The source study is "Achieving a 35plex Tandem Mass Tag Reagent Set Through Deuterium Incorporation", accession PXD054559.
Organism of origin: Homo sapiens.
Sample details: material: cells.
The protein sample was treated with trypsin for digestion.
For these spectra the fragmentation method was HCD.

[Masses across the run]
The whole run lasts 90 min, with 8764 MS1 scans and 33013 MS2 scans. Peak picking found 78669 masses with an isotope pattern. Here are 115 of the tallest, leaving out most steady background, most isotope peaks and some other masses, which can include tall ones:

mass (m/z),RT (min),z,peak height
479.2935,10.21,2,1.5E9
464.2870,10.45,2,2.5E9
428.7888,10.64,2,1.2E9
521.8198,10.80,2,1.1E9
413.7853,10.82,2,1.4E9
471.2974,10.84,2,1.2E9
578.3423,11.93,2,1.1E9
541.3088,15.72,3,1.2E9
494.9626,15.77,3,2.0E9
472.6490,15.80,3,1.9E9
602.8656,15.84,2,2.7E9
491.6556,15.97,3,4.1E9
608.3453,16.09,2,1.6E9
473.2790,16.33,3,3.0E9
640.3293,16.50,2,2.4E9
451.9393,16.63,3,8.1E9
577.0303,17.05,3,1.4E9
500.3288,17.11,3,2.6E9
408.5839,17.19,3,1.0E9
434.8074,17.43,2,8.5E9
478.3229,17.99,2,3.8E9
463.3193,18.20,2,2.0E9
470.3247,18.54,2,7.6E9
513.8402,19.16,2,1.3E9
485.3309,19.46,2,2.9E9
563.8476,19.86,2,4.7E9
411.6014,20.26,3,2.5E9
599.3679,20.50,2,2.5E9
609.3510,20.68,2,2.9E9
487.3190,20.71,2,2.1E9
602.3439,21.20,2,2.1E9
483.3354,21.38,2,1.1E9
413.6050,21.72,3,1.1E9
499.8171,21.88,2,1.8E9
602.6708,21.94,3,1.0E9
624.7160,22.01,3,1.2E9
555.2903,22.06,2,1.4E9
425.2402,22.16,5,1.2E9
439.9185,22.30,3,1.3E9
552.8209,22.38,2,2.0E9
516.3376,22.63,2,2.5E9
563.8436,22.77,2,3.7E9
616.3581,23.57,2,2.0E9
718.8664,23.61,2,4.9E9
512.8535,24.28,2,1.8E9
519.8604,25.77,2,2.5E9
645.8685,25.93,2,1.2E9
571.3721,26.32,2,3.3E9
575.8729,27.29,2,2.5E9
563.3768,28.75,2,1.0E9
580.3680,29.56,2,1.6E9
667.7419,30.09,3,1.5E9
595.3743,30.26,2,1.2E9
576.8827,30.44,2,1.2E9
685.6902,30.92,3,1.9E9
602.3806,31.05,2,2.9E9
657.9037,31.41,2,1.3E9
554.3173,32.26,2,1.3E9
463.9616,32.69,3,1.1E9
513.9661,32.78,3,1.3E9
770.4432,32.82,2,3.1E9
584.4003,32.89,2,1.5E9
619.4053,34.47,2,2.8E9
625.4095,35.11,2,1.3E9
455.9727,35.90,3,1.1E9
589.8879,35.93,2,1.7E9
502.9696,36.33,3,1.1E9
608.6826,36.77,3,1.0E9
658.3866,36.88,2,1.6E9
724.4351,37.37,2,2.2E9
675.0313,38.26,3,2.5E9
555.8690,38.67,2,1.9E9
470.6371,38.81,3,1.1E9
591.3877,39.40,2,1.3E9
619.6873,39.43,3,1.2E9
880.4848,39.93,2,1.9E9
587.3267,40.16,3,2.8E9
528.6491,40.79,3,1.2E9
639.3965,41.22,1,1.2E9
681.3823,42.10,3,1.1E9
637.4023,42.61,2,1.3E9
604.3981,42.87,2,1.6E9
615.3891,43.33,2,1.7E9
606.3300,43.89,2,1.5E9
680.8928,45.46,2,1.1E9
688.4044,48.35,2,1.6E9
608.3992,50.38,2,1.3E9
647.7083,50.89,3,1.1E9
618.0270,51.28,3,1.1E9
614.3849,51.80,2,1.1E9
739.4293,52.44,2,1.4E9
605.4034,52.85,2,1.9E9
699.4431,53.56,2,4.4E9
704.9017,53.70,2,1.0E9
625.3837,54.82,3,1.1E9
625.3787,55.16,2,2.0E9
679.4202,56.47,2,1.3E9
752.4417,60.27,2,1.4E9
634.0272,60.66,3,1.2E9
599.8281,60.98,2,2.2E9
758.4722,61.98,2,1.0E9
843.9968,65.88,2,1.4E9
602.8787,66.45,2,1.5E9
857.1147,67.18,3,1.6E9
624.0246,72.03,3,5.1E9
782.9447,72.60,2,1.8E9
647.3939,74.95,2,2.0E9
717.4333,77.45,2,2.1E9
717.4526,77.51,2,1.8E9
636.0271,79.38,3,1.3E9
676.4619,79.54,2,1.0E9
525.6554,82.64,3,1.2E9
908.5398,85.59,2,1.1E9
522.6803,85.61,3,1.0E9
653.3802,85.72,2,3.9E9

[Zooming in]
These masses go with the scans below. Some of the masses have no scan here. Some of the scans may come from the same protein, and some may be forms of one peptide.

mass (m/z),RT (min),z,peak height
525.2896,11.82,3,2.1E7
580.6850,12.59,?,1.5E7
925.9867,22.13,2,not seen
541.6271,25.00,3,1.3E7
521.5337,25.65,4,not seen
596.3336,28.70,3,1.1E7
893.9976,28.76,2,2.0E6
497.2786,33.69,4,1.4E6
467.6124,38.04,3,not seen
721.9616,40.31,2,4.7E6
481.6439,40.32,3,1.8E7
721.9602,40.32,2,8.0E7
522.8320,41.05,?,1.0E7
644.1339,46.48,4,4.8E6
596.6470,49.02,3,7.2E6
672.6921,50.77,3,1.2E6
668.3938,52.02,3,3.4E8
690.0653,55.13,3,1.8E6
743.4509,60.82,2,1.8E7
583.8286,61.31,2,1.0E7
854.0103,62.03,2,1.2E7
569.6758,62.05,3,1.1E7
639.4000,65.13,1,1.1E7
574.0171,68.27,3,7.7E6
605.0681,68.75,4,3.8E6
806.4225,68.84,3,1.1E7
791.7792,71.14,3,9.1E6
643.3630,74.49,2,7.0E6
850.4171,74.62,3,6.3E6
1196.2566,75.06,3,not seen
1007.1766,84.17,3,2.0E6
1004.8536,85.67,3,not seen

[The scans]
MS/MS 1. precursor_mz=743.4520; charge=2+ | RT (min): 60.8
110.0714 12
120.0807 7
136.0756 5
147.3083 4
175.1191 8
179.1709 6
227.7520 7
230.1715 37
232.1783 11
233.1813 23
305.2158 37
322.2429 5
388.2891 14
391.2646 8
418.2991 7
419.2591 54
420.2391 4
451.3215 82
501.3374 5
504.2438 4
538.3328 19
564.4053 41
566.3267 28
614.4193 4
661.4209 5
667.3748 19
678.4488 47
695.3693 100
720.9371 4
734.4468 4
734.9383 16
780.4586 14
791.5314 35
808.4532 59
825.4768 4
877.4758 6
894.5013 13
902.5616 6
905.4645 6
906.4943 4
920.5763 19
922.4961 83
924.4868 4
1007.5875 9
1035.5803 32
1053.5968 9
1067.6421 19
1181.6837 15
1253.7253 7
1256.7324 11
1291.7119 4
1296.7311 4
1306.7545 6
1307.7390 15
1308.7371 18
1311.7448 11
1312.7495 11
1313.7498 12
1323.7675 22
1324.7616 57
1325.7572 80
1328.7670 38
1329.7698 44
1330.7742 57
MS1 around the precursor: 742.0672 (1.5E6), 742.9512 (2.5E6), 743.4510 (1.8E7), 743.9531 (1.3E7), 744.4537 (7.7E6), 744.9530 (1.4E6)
Candidates:
1. [TMTpro]-NFELNLK[TMTpro] 0.99
Marked peaks:
120.0807  Imm-F
305.2158  tag ion
391.2646  a1
419.2591  b1
451.3215  y1
504.2438  internal-FELN
538.3328  a2
564.4053  y2
566.3267  b2
661.4209  y3-NH3
667.3748  a3
678.4488  y3
695.3693  b3
734.4468  precursor-H2O++
734.9383  precursor-NH3++
780.4586  a4
791.5314  y4
808.4532  b4
894.5013  a5
902.5616  y5-H2O
905.4645  b5-NH3
920.5763  y5
922.4961  b5
1007.5875  a6
1035.5803  b6
1067.6421  y6

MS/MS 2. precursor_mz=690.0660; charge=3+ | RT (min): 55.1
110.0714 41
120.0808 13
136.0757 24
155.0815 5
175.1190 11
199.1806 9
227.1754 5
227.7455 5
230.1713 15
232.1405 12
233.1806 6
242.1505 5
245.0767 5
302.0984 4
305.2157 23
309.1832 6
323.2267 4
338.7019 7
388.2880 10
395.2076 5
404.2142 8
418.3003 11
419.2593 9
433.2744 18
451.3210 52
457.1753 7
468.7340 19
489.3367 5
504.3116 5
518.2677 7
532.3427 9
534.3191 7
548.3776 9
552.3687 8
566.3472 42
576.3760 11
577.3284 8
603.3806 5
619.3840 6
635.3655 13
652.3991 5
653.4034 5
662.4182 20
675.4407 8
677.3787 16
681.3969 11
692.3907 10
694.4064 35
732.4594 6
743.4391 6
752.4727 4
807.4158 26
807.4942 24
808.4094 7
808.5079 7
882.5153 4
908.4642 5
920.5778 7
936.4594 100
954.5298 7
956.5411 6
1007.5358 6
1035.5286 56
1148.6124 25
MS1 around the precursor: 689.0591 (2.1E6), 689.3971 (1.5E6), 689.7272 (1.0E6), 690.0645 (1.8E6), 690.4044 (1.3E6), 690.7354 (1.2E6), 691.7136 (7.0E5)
Candidates:
1. [TMTpro]-QTTGDEVLIIQDK[TMTpro] 0.99
Marked peaks:
199.1806  internal-LI-CO
227.1754  internal-LI
242.1505  internal-IQ
245.0767  internal-DE
302.0984  internal-GDE
305.2157  tag ion
338.7019  y3-H2O++
433.2744  b1
451.3210  y1
534.3191  b2
566.3472  y2
635.3655  b3
677.3787  y3-NH3
692.3907  b4
694.4064  y3
807.4158  b5
807.4942  y4
908.4642  a6
920.5778  y5
936.4594  b6
1007.5358  a7
1035.5286  b7
1148.6124  b8

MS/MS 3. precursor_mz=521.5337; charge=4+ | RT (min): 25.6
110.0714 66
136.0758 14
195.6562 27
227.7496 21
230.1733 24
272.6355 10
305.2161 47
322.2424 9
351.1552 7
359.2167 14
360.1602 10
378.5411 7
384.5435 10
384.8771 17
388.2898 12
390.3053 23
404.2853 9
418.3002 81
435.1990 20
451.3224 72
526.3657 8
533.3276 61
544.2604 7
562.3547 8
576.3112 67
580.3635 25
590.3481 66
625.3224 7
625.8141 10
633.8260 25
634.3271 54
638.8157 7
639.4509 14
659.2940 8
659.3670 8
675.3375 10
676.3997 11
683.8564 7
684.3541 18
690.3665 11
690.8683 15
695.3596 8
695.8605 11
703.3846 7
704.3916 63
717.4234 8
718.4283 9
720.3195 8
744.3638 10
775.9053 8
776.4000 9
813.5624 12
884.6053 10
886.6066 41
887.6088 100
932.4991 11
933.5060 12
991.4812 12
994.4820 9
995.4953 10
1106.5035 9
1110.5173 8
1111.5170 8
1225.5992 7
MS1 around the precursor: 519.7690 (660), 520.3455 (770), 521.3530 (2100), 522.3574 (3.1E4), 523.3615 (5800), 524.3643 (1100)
Candidates:
1. [TMTpro]-IDGNLDYRDHEK[TMTpro] 0.99
Marked peaks:
110.0714  Imm-H
136.0758  Imm-Y
305.2161  tag ion
359.2167  y3++
384.5435  y6+++
390.3053  a1
418.3002  b1
435.1990  internal-DYR
451.3224  y1
533.3276  b2
562.3547  a3
576.3112  y6++
580.3635  y2
590.3481  b3
633.8260  y7++
675.3375  b9-NH3++
676.3997  a4
683.8564  b9++
690.3665  y8++
690.8683  y8++ isotope
704.3916  b4
717.4234  y3
775.9053  y10++
776.4000  y10++ isotope
932.4991  b6
933.5060  b6 isotope

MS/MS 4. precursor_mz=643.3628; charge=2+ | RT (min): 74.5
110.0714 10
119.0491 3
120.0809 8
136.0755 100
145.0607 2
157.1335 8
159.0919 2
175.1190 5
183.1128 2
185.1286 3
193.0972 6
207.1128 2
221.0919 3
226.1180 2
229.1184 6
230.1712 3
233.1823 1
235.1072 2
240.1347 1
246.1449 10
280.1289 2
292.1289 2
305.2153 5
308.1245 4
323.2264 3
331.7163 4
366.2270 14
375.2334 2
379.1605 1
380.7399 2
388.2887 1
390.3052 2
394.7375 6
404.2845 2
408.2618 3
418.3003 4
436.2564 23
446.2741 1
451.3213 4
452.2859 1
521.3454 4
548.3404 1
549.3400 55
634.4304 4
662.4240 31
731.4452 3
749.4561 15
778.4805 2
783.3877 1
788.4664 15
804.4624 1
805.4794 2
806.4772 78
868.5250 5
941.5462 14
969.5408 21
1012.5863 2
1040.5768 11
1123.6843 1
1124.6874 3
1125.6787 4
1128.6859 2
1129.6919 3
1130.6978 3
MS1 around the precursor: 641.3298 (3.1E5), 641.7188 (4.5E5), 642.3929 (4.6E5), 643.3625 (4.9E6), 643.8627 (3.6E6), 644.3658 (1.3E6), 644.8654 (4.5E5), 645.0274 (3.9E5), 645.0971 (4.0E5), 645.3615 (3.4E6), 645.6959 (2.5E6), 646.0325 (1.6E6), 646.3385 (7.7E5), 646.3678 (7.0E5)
Candidates: unknown

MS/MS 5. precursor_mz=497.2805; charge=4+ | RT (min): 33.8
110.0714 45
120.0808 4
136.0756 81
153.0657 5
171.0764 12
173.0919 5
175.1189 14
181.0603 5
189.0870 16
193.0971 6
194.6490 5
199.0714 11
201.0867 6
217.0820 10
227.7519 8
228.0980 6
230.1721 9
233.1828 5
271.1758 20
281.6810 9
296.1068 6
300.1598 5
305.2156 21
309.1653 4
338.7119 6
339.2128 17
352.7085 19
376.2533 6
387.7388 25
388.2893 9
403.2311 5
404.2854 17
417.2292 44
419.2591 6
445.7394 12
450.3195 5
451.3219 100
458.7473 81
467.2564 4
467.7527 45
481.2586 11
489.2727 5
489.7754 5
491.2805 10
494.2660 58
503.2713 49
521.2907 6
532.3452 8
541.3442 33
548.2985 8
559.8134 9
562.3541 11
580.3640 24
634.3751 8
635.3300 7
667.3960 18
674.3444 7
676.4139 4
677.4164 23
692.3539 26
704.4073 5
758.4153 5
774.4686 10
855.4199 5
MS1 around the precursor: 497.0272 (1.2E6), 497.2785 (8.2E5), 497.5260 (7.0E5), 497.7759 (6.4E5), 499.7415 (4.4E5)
Candidates:
1. [TMTpro]-VHYETALAESEK[TMTpro] isolated at M+1 0.99
Marked peaks:
110.0714  Imm-H
136.0756  Imm-Y
173.0919  internal-TA
189.0870  internal-ES-CO
199.0714  internal-ES-H2O
201.0867  internal-AE
217.0820  internal-ES
271.1758  b2++
281.6810  y2-H2O++
305.2156  tag ion
352.7085  b3++
404.2854  b1
417.2292  b4++
451.3219  y1
458.7473  b5-H2O++
467.7527  b5++
494.2660  b6-H2O++
503.2713  b6++
541.3442  b2
559.8134  b7++
562.3541  y2-H2O
580.3640  y2
667.3960  y3
676.4139  a3
677.4164  a3 isotope
704.4073  b3

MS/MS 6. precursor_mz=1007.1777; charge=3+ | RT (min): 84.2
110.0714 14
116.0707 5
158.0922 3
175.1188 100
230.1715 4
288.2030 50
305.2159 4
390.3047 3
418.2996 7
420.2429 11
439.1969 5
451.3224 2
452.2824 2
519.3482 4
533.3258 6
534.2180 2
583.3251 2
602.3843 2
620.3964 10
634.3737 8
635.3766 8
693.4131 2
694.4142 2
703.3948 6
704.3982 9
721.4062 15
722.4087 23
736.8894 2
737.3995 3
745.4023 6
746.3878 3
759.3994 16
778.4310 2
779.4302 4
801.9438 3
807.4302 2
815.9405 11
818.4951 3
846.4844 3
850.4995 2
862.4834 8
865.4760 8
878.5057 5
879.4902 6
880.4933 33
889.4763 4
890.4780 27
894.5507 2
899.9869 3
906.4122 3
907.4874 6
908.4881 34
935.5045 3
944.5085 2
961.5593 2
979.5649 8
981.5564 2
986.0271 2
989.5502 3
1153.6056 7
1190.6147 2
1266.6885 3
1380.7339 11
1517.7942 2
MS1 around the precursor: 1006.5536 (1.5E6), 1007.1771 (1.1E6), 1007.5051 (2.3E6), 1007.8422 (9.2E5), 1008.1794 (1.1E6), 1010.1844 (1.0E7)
Candidates:
1. [TMTpro]-LTTPTYGDLNHLVSATM[Oxidation]SGVTTC[Trioxidation]LR 0.85
2. something unlisted 0.15
Marked peaks:
110.0714  Imm-H
158.0922  y1-NH3
175.1188  y1
288.2030  y2
305.2159  tag ion
390.3047  a1
418.2996  b1
439.1969  y3
519.3482  b2
534.2180  internal-PTYGD
602.3843  b3-H2O
620.3964  b3
759.3994  b11++
807.4302  b12-NH3++
815.9405  b12++
818.4951  b5
865.4760  b13++
899.9869  b14-H2O++
935.5045  b15-H2O++
944.5085  b15++
981.5564  b6
986.0271  b16-H2O++
1153.6056  b8
1266.6885  b9
1380.7339  b10
1517.7942  b11

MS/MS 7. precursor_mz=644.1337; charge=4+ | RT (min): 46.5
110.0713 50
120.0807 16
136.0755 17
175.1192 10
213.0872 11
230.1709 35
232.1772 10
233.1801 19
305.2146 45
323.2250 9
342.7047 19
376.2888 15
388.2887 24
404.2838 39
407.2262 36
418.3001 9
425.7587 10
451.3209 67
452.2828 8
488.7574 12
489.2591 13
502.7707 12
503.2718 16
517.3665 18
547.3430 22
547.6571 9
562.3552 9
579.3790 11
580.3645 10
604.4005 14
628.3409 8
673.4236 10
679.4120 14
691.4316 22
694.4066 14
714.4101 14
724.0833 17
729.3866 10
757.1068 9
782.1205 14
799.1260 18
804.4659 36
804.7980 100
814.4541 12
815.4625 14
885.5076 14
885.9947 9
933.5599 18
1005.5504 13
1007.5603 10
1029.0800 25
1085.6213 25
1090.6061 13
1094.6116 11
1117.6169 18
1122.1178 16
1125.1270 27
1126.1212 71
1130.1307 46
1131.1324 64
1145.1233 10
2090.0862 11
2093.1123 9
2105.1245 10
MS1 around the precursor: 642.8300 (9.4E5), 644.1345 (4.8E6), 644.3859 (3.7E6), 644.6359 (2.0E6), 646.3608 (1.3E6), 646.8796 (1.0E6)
Candidates:
1. [TMTpro]-VISSIEQK[TMTpro]TERNEK[TMTpro] 0.99
Marked peaks:
305.2146  tag ion
376.2888  a1
404.2838  b1
425.7587  y4++
451.3209  y1
517.3665  b2
547.6571  y8+++
562.3552  y2-H2O
580.3645  y2
604.4005  b3
673.4236  b4-H2O
691.4316  b4
694.4066  y3
724.0833  y13+++
885.5076  y9++
933.5599  b6
1029.0800  y12++
1085.6213  y13++

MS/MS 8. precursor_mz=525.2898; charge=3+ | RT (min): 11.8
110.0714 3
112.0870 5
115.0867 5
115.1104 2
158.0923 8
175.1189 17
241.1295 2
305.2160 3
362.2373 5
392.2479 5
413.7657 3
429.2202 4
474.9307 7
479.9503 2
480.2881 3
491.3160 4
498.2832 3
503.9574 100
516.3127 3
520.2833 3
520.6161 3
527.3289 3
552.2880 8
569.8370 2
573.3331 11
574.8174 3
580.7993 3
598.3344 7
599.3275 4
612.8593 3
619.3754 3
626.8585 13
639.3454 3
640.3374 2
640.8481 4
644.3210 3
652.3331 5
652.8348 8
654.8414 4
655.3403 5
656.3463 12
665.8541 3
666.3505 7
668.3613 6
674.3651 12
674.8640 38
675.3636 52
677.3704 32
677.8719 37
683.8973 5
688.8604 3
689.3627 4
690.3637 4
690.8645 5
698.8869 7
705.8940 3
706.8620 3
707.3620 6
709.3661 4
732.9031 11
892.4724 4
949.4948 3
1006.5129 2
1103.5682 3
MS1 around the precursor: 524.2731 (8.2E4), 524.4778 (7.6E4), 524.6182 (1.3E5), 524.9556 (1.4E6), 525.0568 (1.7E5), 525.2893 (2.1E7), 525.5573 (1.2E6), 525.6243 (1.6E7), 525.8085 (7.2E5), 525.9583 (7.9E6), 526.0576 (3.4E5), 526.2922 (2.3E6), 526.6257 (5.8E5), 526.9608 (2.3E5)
Candidates: unidentified

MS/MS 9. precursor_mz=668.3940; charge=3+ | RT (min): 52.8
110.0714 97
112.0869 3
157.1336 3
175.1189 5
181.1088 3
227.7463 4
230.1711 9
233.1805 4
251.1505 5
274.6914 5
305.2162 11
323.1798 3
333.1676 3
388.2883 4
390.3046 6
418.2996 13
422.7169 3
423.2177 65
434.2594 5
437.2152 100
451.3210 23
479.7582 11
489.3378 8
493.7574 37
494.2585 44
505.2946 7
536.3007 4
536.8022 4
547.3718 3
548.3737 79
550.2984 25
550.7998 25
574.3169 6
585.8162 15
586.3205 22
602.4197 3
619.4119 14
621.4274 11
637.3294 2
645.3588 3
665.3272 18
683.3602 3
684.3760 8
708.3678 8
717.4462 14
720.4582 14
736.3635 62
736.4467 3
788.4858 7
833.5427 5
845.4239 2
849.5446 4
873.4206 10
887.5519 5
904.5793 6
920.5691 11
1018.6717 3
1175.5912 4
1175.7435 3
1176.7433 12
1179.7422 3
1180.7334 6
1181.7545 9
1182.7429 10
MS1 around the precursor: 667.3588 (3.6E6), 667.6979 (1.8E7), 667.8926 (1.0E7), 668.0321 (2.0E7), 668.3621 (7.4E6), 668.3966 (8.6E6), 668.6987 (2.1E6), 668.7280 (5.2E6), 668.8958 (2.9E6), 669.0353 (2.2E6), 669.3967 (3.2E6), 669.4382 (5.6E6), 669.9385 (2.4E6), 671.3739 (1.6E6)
Candidates:
1. [TMTpro]-EAC[Carbamidomethyl]AHLLAITAPK[TMTpro] 0.99
Marked peaks:
110.0714  Imm-H
251.1505  internal-HL
274.6914  y2++
305.2162  tag ion
434.2594  b1
437.2152  b5++
451.3210  y1
493.7574  b6++
494.2585  b6++ isotope
505.2946  b2
548.3737  y2
550.2984  b7++
550.7998  b7++ isotope
585.8162  b8++
586.3205  b8++ isotope
619.4119  y3
637.3294  a3
665.3272  b3
708.3678  a4
720.4582  y4
736.3635  b4
833.5427  y5
845.4239  a5
873.4206  b5
887.5519  y6-NH3
904.5793  y6

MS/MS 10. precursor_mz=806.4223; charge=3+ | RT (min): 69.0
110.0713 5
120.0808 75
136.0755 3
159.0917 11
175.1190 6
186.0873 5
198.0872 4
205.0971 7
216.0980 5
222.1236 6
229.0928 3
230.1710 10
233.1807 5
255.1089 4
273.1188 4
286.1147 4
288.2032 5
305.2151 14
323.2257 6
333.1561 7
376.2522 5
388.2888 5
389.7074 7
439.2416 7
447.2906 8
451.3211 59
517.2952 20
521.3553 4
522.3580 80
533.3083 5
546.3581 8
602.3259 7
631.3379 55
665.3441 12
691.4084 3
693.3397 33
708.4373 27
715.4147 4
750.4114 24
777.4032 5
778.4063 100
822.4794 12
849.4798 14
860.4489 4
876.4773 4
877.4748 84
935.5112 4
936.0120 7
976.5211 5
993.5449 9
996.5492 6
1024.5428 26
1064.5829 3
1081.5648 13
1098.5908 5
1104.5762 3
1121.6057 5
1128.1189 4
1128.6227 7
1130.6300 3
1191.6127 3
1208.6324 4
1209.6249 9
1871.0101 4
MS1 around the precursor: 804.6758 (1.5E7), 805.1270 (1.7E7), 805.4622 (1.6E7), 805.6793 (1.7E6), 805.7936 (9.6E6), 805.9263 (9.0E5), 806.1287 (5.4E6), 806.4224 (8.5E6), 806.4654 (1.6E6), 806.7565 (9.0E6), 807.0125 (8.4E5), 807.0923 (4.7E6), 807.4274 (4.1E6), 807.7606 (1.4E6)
Candidates:
1. [TMTpro]-PDNFVFGQSGAGNNWAK[TMTpro] 0.99
Marked peaks:
120.0808  Imm-F
159.0917  Imm-W
186.0873  internal-GQ
198.0872  internal-QS-H2O
205.0971  internal-FG
216.0980  internal-QS
229.0928  internal-NN
255.1089  internal-GQS-H2O
273.1188  internal-GQS
286.1147  internal-GNN
305.2151  tag ion
333.1561  internal-FGQ
451.3211  y1
517.2952  b2
522.3580  y2
631.3379  b3
691.4084  y3-NH3
708.4373  y3
750.4114  a4
778.4063  b4
822.4794  y4
849.4798  a5
860.4489  b5-NH3
877.4748  b5
976.5211  y6-NH3
993.5449  y6
996.5492  a6
1024.5428  b6
1064.5829  y7
1081.5648  b7
1104.5762  y8-NH3
1121.6057  y8
1191.6127  b8-H2O
1208.6324  y9
1209.6249  b8

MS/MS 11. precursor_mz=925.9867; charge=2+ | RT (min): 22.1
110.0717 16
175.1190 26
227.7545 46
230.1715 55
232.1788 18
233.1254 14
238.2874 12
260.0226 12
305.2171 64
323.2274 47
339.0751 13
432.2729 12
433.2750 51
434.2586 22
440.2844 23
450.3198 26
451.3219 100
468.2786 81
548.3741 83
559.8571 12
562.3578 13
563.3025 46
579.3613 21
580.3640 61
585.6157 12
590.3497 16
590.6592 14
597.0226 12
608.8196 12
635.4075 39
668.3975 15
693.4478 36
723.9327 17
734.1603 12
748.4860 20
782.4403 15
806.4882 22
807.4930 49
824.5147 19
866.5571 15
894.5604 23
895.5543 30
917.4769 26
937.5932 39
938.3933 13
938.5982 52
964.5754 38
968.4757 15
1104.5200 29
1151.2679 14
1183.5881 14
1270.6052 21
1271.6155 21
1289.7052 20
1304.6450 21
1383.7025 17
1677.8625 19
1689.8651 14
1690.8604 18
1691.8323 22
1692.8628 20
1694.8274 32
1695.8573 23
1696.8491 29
Candidates:
1. [TMTpro]-YISNTSGEDEK[TMTpro] 0.99
Marked peaks:
305.2171  tag ion
440.2844  a1
451.3219  y1
468.2786  b1
562.3578  y2-H2O
580.3640  y2
668.3975  b3
782.4403  b4
917.4769  precursor-NH3++
968.4757  y6
1183.5881  y8
1270.6052  y9
1271.6155  b9
1383.7025  y10

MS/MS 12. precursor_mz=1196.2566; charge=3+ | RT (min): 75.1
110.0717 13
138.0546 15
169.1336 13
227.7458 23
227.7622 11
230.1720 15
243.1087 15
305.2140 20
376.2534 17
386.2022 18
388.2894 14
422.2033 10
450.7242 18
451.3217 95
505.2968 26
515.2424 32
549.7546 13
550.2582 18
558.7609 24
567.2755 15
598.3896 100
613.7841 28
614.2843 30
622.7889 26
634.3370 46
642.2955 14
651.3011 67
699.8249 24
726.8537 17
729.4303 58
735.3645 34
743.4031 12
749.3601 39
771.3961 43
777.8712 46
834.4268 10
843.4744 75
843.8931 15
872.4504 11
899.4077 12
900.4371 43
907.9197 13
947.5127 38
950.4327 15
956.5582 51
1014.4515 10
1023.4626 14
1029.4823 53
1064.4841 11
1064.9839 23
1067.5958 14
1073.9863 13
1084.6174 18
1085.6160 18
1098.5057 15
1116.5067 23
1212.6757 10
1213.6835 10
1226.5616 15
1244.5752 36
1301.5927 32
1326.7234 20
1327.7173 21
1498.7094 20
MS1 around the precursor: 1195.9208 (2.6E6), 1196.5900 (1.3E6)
Candidates:
1. [TMTpro]-AEEHEESQGPVGMETETINQQLNMFK[TMTpro] isolated at M+2 0.95
2. [TMTpro]-AEEHEESQGPVGMETETIN[Deamidated]QQLNMFK[TMTpro] isolated at M+1 0.05
The 1 Da shift has two readings: isotope or deamidation.
Marked peaks (best match):
110.0717  Imm-H
243.1087  internal-NQ
305.2140  tag ion
376.2534  b1
386.2022  b4++
450.7242  b5++
451.3217  y1
505.2968  b2
515.2424  b6++
549.7546  b7-H2O++
550.2582  b7-H2O++ isotope
558.7609  b7++
598.3896  y2
613.7841  b8-H2O++
614.2843  b8-H2O++ isotope
622.7889  b8++
634.3370  b3
642.2955  b9-H2O++
651.3011  b9++
699.8249  b10++
729.4303  y3
743.4031  a4
749.3601  b11++
771.3961  b4
777.8712  b12++
843.4744  y4
872.4504  a5
899.4077  b14-NH3++
900.4371  b5
907.9197  b14++
956.5582  y5
1014.4515  b16-NH3++
1029.4823  b6
1064.4841  b17-H2O++
1064.9839  b17-H2O++ isotope
1067.5958  y6-NH3
1084.6174  y6
1085.6160  y6 isotope
1098.5057  b7-H2O
1116.5067  b7
1212.6757  y7
1213.6835  y7 isotope
1226.5616  b8-H2O
1244.5752  b8
1301.5927  b9
1326.7234  y8
1327.7173  y8 isotope

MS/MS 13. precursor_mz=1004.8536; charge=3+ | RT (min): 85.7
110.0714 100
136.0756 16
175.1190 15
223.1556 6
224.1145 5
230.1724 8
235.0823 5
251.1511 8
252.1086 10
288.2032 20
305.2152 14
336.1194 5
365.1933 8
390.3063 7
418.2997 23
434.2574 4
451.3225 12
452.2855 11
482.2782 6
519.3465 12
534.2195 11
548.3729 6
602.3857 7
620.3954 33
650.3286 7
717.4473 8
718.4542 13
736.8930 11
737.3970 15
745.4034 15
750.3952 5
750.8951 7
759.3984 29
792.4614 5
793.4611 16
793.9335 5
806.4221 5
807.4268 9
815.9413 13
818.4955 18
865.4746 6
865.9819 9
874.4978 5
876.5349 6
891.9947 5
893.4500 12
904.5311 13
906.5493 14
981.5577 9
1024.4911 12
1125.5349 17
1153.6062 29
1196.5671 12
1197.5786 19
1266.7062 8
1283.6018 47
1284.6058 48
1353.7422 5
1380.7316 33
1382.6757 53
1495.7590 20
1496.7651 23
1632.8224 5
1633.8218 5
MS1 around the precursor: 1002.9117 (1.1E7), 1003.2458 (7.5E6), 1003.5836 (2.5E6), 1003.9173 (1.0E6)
Against scan 6, this peptide measures about 6.97 Da lighter. Shared peaks include that scan's b6, b8, b10, b11++, b12++, b13++, y1 and y2.
Candidates:
1. [TMTpro]-LTTPTYGDLNHLVSATMSGVTTC[Carbamidomethyl]LR 0.99
Marked peaks:
110.0714  Imm-H
136.0756  Imm-Y
175.1190  y1
223.1556  internal-HL-CO
224.1145  internal-NH-CO
251.1511  internal-HL
252.1086  internal-NH
288.2032  y2
305.2152  tag ion
336.1194  internal-YGD
365.1933  internal-LNH
390.3063  a1
418.2997  b1
519.3465  b2
534.2195  internal-PTYGD
602.3857  b3-H2O
620.3954  b3
650.3286  y5
717.4473  b4
750.3952  b11-H2O++
750.8951  b11-H2O++ isotope
759.3984  b11++
806.4221  y7
807.4268  b12-NH3++
815.9413  b12++
818.4955  b5
865.4746  b13++
865.9819  b13++ isotope
893.4500  y8
981.5577  b6
1024.4911  y9
1125.5349  y10
1153.6062  b8
1196.5671  y11
1283.6018  y12
1284.6058  y12 isotope
1380.7316  b10
1382.6757  y13
1495.7590  y14
1496.7651  y14 isotope
1632.8224  y15
1633.8218  y15 isotope

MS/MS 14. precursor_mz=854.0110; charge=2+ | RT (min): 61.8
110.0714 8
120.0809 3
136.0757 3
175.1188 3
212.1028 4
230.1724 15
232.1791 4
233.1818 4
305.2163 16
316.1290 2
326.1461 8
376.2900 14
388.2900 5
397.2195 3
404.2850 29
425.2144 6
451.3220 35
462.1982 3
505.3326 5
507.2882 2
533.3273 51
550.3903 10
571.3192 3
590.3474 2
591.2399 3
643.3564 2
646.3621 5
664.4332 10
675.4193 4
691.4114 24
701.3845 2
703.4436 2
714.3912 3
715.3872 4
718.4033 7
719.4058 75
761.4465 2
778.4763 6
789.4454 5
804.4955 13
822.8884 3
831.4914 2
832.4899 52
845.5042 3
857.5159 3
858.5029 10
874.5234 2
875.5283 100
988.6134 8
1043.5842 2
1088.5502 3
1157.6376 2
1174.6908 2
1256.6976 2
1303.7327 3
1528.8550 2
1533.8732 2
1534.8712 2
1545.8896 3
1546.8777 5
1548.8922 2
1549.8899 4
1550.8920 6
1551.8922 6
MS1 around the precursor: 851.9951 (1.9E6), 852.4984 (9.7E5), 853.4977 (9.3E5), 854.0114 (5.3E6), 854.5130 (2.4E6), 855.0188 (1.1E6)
Candidates:
1. [TMTpro]-VEWIPNNVK[TMTpro] 0.99
Marked peaks:
212.1028  internal-PN
305.2163  tag ion
316.1290  internal-EW
326.1461  internal-PNN
376.2900  a1
404.2850  b1
425.2144  internal-PNNV
451.3220  y1
505.3326  a2
533.3273  b2
550.3903  y2
664.4332  y3
691.4114  a3
719.4058  b3
761.4465  y4-NH3
778.4763  y4
804.4955  a4
832.4899  b4
845.5042  precursor-NH3++
858.5029  y5-NH3
875.5283  y5
988.6134  y6
1043.5842  b6
1157.6376  b7
1174.6908  y7
1256.6976  b8
1303.7327  y8

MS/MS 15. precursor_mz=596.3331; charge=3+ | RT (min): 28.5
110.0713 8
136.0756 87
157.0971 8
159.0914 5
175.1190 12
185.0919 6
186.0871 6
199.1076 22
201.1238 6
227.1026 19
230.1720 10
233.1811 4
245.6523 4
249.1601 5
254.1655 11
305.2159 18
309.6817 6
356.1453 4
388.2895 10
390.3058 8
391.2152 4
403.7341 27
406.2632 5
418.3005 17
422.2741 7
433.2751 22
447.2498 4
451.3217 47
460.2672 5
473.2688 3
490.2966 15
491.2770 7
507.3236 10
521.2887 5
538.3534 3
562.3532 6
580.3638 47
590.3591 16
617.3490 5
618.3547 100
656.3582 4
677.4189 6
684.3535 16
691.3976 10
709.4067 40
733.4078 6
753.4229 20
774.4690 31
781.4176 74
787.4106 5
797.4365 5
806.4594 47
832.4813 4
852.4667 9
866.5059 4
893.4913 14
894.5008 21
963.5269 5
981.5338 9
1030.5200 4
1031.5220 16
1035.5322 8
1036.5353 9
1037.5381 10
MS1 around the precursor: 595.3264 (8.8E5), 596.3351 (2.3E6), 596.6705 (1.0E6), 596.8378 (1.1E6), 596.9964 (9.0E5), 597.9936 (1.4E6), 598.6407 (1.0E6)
Candidates:
1. [TMTpro]-QGQYLSPEEK[TMTpro] 0.99
Marked peaks:
136.0756  Imm-Y
157.0971  internal-SP-CO
185.0919  internal-SP
186.0871  internal-GQ
199.1076  internal-PE-CO
201.1238  internal-LS
227.1026  internal-PE
305.2159  tag ion
356.1453  internal-PEE
403.7341  y4++
433.2751  b1
447.2498  y5++
451.3217  y1
473.2688  b2-NH3
490.2966  b2
562.3532  y2-H2O
580.3638  y2
590.3591  a3
618.3547  b3
691.3976  y3-H2O
709.4067  y3
753.4229  a4
781.4176  b4
806.4594  y4
866.5059  a5
893.4913  y5
894.5008  b5
963.5269  b6-H2O
981.5338  b6

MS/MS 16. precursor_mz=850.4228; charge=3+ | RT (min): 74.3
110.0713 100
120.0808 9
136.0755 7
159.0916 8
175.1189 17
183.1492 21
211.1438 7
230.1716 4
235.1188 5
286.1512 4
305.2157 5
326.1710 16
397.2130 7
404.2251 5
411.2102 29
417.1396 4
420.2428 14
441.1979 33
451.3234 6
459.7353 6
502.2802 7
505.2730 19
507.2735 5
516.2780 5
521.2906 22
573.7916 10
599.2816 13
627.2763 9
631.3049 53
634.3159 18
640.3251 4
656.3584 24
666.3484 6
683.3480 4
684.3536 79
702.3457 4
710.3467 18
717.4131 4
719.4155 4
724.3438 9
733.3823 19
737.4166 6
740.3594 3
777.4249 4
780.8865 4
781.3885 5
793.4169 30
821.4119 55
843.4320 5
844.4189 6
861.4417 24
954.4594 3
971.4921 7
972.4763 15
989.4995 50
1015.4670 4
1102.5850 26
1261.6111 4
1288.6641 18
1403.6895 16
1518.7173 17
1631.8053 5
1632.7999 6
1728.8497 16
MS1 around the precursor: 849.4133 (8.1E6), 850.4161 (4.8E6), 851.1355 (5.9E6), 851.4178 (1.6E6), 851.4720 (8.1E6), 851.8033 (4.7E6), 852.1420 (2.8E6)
Candidates:
1. [TMTpro]-DTYHPLDDWIQQVETTQR 0.99
Marked peaks:
110.0713  Imm-H
136.0755  Imm-Y
159.0916  Imm-W
175.1189  y1
183.1492  internal-PL-CO
211.1438  internal-PL
235.1188  internal-HP
286.1512  y2-NH3
305.2157  tag ion
326.1710  internal-PLD
404.2251  y3
411.2102  b4++
417.1396  internal-DDW
420.2428  b1
441.1979  internal-PLDD
459.7353  b5++
505.2730  y4
507.2735  b6-H2O++
516.2780  b6++
521.2906  b2
573.7916  b7++
627.2763  internal-PLDDW
631.3049  b8++
634.3159  y5
656.3584  a3
666.3484  b3-H2O
684.3536  b3
702.3457  y11++
724.3438  b9++
733.3823  y6
740.3594  internal-PLDDWI
780.8865  b10++
781.3885  b10++ isotope
793.4169  a4
821.4119  b4
843.4320  y7-H2O
844.4189  precursor-H2O+++
861.4417  y7
971.4921  y8-H2O
972.4763  y8-NH3
989.4995  y8
1102.5850  y9
1261.6111  b8
1288.6641  y10
1403.6895  y11
1518.7173  y12
1631.8053  y13
1632.7999  y13 isotope
1728.8497  y14

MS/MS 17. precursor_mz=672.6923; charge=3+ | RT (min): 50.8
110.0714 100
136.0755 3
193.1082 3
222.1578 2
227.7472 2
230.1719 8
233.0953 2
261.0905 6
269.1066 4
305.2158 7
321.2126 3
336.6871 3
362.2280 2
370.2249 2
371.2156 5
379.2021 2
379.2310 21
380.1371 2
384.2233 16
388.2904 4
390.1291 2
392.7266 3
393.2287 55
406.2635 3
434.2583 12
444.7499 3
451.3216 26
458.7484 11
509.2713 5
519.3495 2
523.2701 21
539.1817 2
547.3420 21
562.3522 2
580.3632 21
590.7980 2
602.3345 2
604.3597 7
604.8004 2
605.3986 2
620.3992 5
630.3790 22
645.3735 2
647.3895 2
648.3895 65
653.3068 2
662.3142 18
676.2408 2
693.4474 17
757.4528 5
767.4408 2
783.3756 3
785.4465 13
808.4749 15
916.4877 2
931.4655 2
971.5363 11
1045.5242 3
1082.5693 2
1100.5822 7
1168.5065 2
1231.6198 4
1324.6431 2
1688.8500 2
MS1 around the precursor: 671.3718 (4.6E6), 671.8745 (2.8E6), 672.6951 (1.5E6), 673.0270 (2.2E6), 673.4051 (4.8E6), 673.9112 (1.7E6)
Candidates:
1. [TMTpro]-ELTHMEYDLEK[TMTpro] 0.99
Marked peaks:
110.0714  Imm-H
136.0755  Imm-Y
233.0953  internal-ME-CO
261.0905  internal-ME
269.1066  internal-HM
305.2158  tag ion
384.2233  b4-H2O++
393.2287  b4++
406.2635  a1
434.2583  b1
451.3216  y1
458.7484  b5++
519.3495  a2
523.2701  b6++
539.1817  internal-MEYD
547.3420  b2
562.3522  y2-H2O
580.3632  y2
604.8004  b7++
620.3992  a3
630.3790  b3-H2O
648.3895  b3
653.3068  b8-H2O++
662.3142  b8++
693.4474  y3
757.4528  a4
767.4408  b4-H2O
783.3756  b10++
785.4465  b4
808.4749  y4
916.4877  b5
971.5363  y5
1045.5242  b6
1082.5693  y6-H2O
1100.5822  y6
1231.6198  y7

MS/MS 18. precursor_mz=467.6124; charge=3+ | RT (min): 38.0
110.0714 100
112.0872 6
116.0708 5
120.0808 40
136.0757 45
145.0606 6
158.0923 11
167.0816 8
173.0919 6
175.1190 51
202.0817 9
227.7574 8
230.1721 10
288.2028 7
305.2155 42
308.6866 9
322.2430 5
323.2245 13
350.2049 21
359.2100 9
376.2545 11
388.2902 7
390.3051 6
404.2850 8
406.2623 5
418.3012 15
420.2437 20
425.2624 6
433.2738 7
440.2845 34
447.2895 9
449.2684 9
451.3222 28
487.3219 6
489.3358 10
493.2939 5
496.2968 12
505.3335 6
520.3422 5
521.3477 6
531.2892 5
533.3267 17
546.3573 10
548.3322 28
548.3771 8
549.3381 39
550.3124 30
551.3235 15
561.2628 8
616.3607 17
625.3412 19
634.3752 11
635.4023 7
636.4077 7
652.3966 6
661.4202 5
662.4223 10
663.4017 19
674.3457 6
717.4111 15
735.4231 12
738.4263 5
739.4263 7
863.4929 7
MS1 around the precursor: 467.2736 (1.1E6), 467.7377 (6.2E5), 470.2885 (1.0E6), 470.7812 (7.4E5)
Candidates:
1. [TMTpro]-TSGIIEALHR 0.99
Marked peaks:
110.0714  Imm-H
112.0872  Imm-R-NH3
158.0923  y1-NH3
175.1190  y1
305.2155  tag ion
406.2623  b1
425.2624  y3
493.2939  b2
496.2968  y4
550.3124  b3
625.3412  y5
635.4023  a4
663.4017  b4
738.4263  y6

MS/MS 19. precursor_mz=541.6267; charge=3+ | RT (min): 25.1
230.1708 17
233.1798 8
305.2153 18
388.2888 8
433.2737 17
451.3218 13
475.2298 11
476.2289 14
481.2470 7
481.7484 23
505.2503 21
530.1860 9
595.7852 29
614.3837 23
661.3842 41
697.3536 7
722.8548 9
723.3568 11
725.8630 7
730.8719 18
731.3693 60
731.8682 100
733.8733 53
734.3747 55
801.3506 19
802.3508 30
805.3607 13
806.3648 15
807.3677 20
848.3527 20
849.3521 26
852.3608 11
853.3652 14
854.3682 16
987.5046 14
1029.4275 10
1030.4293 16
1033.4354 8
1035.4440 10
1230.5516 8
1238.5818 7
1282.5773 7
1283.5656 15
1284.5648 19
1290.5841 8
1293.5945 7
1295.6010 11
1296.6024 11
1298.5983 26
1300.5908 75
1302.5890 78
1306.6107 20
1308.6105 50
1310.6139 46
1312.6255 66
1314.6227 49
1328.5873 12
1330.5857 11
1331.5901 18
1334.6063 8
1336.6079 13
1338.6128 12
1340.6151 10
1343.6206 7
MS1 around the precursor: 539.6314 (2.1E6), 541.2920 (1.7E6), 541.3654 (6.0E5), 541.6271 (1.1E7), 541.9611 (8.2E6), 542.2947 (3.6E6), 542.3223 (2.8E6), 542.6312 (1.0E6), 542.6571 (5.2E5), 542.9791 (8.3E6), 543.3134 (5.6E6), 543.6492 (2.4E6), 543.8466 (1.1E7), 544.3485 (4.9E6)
Candidates: none found

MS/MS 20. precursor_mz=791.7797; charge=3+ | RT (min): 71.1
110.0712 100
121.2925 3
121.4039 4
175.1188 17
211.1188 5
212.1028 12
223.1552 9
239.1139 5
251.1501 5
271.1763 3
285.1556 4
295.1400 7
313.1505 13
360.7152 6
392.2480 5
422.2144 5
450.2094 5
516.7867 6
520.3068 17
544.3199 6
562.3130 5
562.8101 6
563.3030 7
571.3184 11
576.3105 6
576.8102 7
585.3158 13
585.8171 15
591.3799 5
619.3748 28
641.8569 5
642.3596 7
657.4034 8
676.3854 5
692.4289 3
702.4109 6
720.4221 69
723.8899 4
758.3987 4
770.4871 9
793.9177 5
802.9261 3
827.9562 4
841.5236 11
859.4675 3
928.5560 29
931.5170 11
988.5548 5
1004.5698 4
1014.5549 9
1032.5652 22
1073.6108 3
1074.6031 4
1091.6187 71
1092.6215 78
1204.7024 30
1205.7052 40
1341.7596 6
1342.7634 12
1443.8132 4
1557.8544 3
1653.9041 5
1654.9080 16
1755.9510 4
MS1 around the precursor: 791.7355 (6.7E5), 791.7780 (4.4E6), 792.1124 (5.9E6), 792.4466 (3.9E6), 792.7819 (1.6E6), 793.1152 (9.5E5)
Candidates:
1. [TMTpro]-SQVTPNTHIYSALINAAIR 0.99
Marked peaks:
110.0712  Imm-H
175.1188  y1
211.1188  internal-TH-CO
212.1028  internal-PN
223.1552  internal-HI-CO
239.1139  internal-TH
251.1501  internal-HI
271.1763  y2-NH3
295.1400  internal-TPN-H2O
313.1505  internal-TPN
392.2480  b1
450.2094  internal-PNTH
520.3068  b2
544.3199  y5
576.3105  b8-H2O++
576.8102  b8-H2O++ isotope
585.3158  b8++
585.8171  b8++ isotope
591.3799  a3
619.3748  b3
641.8569  b9++
642.3596  b9++ isotope
657.4034  y6
692.4289  a4
702.4109  b4-H2O
720.4221  b4
770.4871  y7
841.5236  y8
928.5560  y9
931.5170  b6
1004.5698  a7
1014.5549  b7-H2O
1032.5652  b7
1073.6108  y10-H2O
1074.6031  y10-NH3
1091.6187  y10
1092.6215  y10 isotope
1204.7024  y11
1205.7052  y11 isotope
1341.7596  y12
1653.9041  y15

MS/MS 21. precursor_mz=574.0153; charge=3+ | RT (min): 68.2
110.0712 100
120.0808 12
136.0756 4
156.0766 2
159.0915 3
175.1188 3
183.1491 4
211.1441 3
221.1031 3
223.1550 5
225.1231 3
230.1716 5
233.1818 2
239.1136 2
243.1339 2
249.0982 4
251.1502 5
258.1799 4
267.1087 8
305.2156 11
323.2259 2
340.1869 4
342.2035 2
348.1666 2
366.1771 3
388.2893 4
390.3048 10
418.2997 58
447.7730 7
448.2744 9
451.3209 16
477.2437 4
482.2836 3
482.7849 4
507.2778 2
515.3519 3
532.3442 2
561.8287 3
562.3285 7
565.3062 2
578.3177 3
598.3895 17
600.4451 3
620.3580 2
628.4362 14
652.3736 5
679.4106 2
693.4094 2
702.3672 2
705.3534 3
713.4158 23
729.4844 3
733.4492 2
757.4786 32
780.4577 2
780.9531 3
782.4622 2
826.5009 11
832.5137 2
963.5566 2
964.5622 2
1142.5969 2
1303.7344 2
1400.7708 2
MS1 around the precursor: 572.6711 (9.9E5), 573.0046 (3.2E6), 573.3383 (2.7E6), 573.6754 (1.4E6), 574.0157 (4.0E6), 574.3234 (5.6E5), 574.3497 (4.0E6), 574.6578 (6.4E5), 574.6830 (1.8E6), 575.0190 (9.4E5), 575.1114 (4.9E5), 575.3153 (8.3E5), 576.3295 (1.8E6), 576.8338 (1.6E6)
Candidates:
1. [TMTpro]-IPIEHLDFK[TMTpro] 0.99
Marked peaks:
110.0712  Imm-H
120.0808  Imm-F
183.1491  internal-PI-CO
211.1441  internal-PI
223.1550  internal-HL-CO
225.1231  internal-IE-H2O
239.1136  internal-EH-CO
243.1339  internal-IE
249.0982  internal-EH-H2O
251.1502  internal-HL
267.1087  internal-EH
305.2156  tag ion
340.1869  internal-PIE
366.1771  internal-HLD
390.3048  a1
418.2997  b1
447.7730  b5++
451.3209  y1
477.2437  internal-PIEH
482.2836  y5++
515.3519  b2
561.8287  b7++
598.3895  y2
600.4451  a3
628.4362  b3
705.3534  internal-PIEHLD
713.4158  y3
729.4844  a4
757.4786  b4
826.5009  y4
963.5566  y5

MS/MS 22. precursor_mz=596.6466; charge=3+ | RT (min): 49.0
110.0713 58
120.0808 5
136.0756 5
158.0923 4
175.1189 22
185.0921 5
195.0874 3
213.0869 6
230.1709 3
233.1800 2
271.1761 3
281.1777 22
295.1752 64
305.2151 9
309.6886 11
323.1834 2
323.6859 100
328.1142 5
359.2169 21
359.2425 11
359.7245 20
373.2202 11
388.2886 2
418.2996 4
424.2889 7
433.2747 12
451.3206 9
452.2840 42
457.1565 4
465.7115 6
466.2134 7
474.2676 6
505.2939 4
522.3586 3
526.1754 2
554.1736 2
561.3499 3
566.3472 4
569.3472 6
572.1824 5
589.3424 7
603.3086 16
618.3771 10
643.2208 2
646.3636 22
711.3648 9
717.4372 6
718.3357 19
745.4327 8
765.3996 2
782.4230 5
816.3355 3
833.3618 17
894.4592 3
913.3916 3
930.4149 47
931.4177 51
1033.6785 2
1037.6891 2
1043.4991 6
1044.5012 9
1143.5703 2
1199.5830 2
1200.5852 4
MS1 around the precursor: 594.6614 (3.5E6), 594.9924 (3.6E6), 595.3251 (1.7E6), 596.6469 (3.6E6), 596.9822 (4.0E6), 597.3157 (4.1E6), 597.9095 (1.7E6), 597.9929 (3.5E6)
Candidates:
1. [TMTpro]-FHGVLPDDEDALR 0.99
Marked peaks:
110.0713  Imm-H
120.0808  Imm-F
158.0923  y1-NH3
175.1189  y1
185.0921  internal-PD-CO
195.0874  internal-HG
213.0869  internal-PD
271.1761  y2-NH3
295.1752  b2++
305.2151  tag ion
323.6859  b3++
328.1142  internal-PDD
359.2425  y3
373.2202  b4++
424.2889  a1
452.2840  b1
457.1565  internal-PDDE
465.7115  y8++
474.2676  y4
561.3499  a2
572.1824  internal-PDDED
589.3424  b2
603.3086  y5
643.2208  internal-PDDEDA
646.3636  b3
717.4372  a4
718.3357  y6
745.4327  b4
816.3355  y7-NH3
833.3618  y7
913.3916  y8-NH3
930.4149  y8
931.4177  y8 isotope
1043.4991  y9
1199.5830  y11

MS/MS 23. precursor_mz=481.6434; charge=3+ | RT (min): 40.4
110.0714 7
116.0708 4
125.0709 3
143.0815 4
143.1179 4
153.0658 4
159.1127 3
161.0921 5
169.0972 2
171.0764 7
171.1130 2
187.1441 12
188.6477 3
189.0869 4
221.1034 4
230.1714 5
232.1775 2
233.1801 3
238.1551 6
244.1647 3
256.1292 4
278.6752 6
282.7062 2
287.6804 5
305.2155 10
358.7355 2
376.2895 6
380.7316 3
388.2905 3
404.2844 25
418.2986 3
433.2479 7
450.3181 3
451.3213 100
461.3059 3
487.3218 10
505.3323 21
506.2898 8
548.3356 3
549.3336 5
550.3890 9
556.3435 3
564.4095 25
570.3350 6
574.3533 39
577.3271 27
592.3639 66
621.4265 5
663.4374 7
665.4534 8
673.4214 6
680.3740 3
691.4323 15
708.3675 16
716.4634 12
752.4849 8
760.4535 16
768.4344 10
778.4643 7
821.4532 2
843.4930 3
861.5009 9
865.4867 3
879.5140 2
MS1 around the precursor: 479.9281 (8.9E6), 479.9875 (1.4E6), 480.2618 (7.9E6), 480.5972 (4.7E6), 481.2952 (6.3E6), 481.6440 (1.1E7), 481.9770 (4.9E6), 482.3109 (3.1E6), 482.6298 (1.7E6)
Candidates:
1. [TMTpro]-VTSVSTLK[TMTpro] 0.99
Marked peaks:
161.0921  internal-TS-CO
171.0764  internal-TS-H2O
189.0869  internal-TS
282.7062  y2++
305.2155  tag ion
376.2895  a1
404.2844  b1
451.3213  y1
487.3218  b2-H2O
505.3323  b2
564.4095  y2
574.3533  b3-H2O
592.3639  b3
663.4374  a4
665.4534  y3
673.4214  b4-H2O
691.4323  b4
752.4849  y4
760.4535  b5-H2O
778.4643  b5
861.5009  b6-H2O
879.5140  b6

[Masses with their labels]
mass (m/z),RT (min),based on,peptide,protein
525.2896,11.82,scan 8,unlabelled,-
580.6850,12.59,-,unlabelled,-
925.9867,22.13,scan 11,[TMTpro]-YISNTSGEDEK[TMTpro],DST
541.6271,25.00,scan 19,unlabelled,-
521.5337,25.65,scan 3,[TMTpro]-IDGNLDYRDHEK[TMTpro],CTR9
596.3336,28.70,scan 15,[TMTpro]-QGQYLSPEEK[TMTpro],DST
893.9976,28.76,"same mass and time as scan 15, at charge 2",[TMTpro]-QGQYLSPEEK[TMTpro],DST
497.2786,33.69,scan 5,[TMTpro]-VHYETALAESEK[TMTpro] isolated at M+1,DST
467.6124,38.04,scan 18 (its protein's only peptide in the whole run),[TMTpro]-TSGIIEALHR,ZUP1 (rests on one peptide)
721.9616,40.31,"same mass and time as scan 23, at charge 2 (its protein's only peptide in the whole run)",[TMTpro]-VTSVSTLK[TMTpro],HSF1 (rests on one peptide)
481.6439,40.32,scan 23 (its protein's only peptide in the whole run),[TMTpro]-VTSVSTLK[TMTpro],HSF1 (rests on one peptide)
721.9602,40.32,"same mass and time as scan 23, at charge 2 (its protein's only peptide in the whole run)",[TMTpro]-VTSVSTLK[TMTpro],HSF1 (rests on one peptide)
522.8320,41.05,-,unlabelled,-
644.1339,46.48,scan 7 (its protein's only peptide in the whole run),[TMTpro]-VISSIEQK[TMTpro]TERNEK[TMTpro],YWHAB (rests on one peptide)
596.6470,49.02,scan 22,[TMTpro]-FHGVLPDDEDALR,DST
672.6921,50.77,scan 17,[TMTpro]-ELTHMEYDLEK[TMTpro],DST
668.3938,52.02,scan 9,[TMTpro]-EAC[Carbamidomethyl]AHLLAITAPK[TMTpro],SPAG1
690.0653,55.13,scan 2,[TMTpro]-QTTGDEVLIIQDK[TMTpro],DST
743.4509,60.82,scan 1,[TMTpro]-NFELNLK[TMTpro],PTCD1
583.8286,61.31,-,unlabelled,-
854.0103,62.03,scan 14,[TMTpro]-VEWIPNNVK[TMTpro],TUBB4B (or a close relative)
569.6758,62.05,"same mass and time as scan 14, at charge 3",[TMTpro]-VEWIPNNVK[TMTpro],TUBB4B (or a close relative)
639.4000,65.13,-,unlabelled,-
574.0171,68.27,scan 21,[TMTpro]-IPIEHLDFK[TMTpro],SPAG1
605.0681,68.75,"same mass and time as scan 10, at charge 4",[TMTpro]-PDNFVFGQSGAGNNWAK[TMTpro],TUBB4B (or a close relative)
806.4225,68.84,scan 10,[TMTpro]-PDNFVFGQSGAGNNWAK[TMTpro],TUBB4B (or a close relative)
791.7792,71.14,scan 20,[TMTpro]-SQVTPNTHIYSALINAAIR,PTCD1
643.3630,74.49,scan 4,unlabelled,-
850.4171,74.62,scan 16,[TMTpro]-DTYHPLDDWIQQVETTQR,DST
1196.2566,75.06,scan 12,[TMTpro]-AEEHEESQGPVGMETETINQQLNMFK[TMTpro] isolated at M+2,DST
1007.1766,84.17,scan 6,[TMTpro]-LTTPTYGDLNHLVSATM[Oxidation]SGVTTC[Trioxidation]LR,TUBB4B (or a close relative)
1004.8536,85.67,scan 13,[TMTpro]-LTTPTYGDLNHLVSATMSGVTTC[Carbamidomethyl]LR,TUBB4B (or a close relative)

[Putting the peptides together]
- Scans 1 and 20: 2 peptides of Pentatricopeptide repeat-containing protein 1, mitochondrial (PTCD1, O75127). These scans cover residues 242-248 and 581-599 of its 700 residues.
- Scans 2, 5, 11, 12, 15, 16, 17 and 22: 8 peptides of Dystonin (DST, Q03001). These scans cover residues 1297-1314, 2315-2325, 3256-3266, 3881-3890, 3902-3913, 5300-5325, 5680-5692 and 6947-6959 of its 7570 residues.
- Scans 6, 10, 13 and 14: 3 peptides of Tubulin beta-4B chain (TUBB4B, P68371). These scans cover residues 87-103, 217-241 and 342-350 of its 445 residues. Each could also come from a close relative.
- Scans 9 and 21: 2 peptides of Sperm-associated antigen 1 (SPAG1, Q07617). These scans cover residues 20-28 and 823-835 of its 926 residues.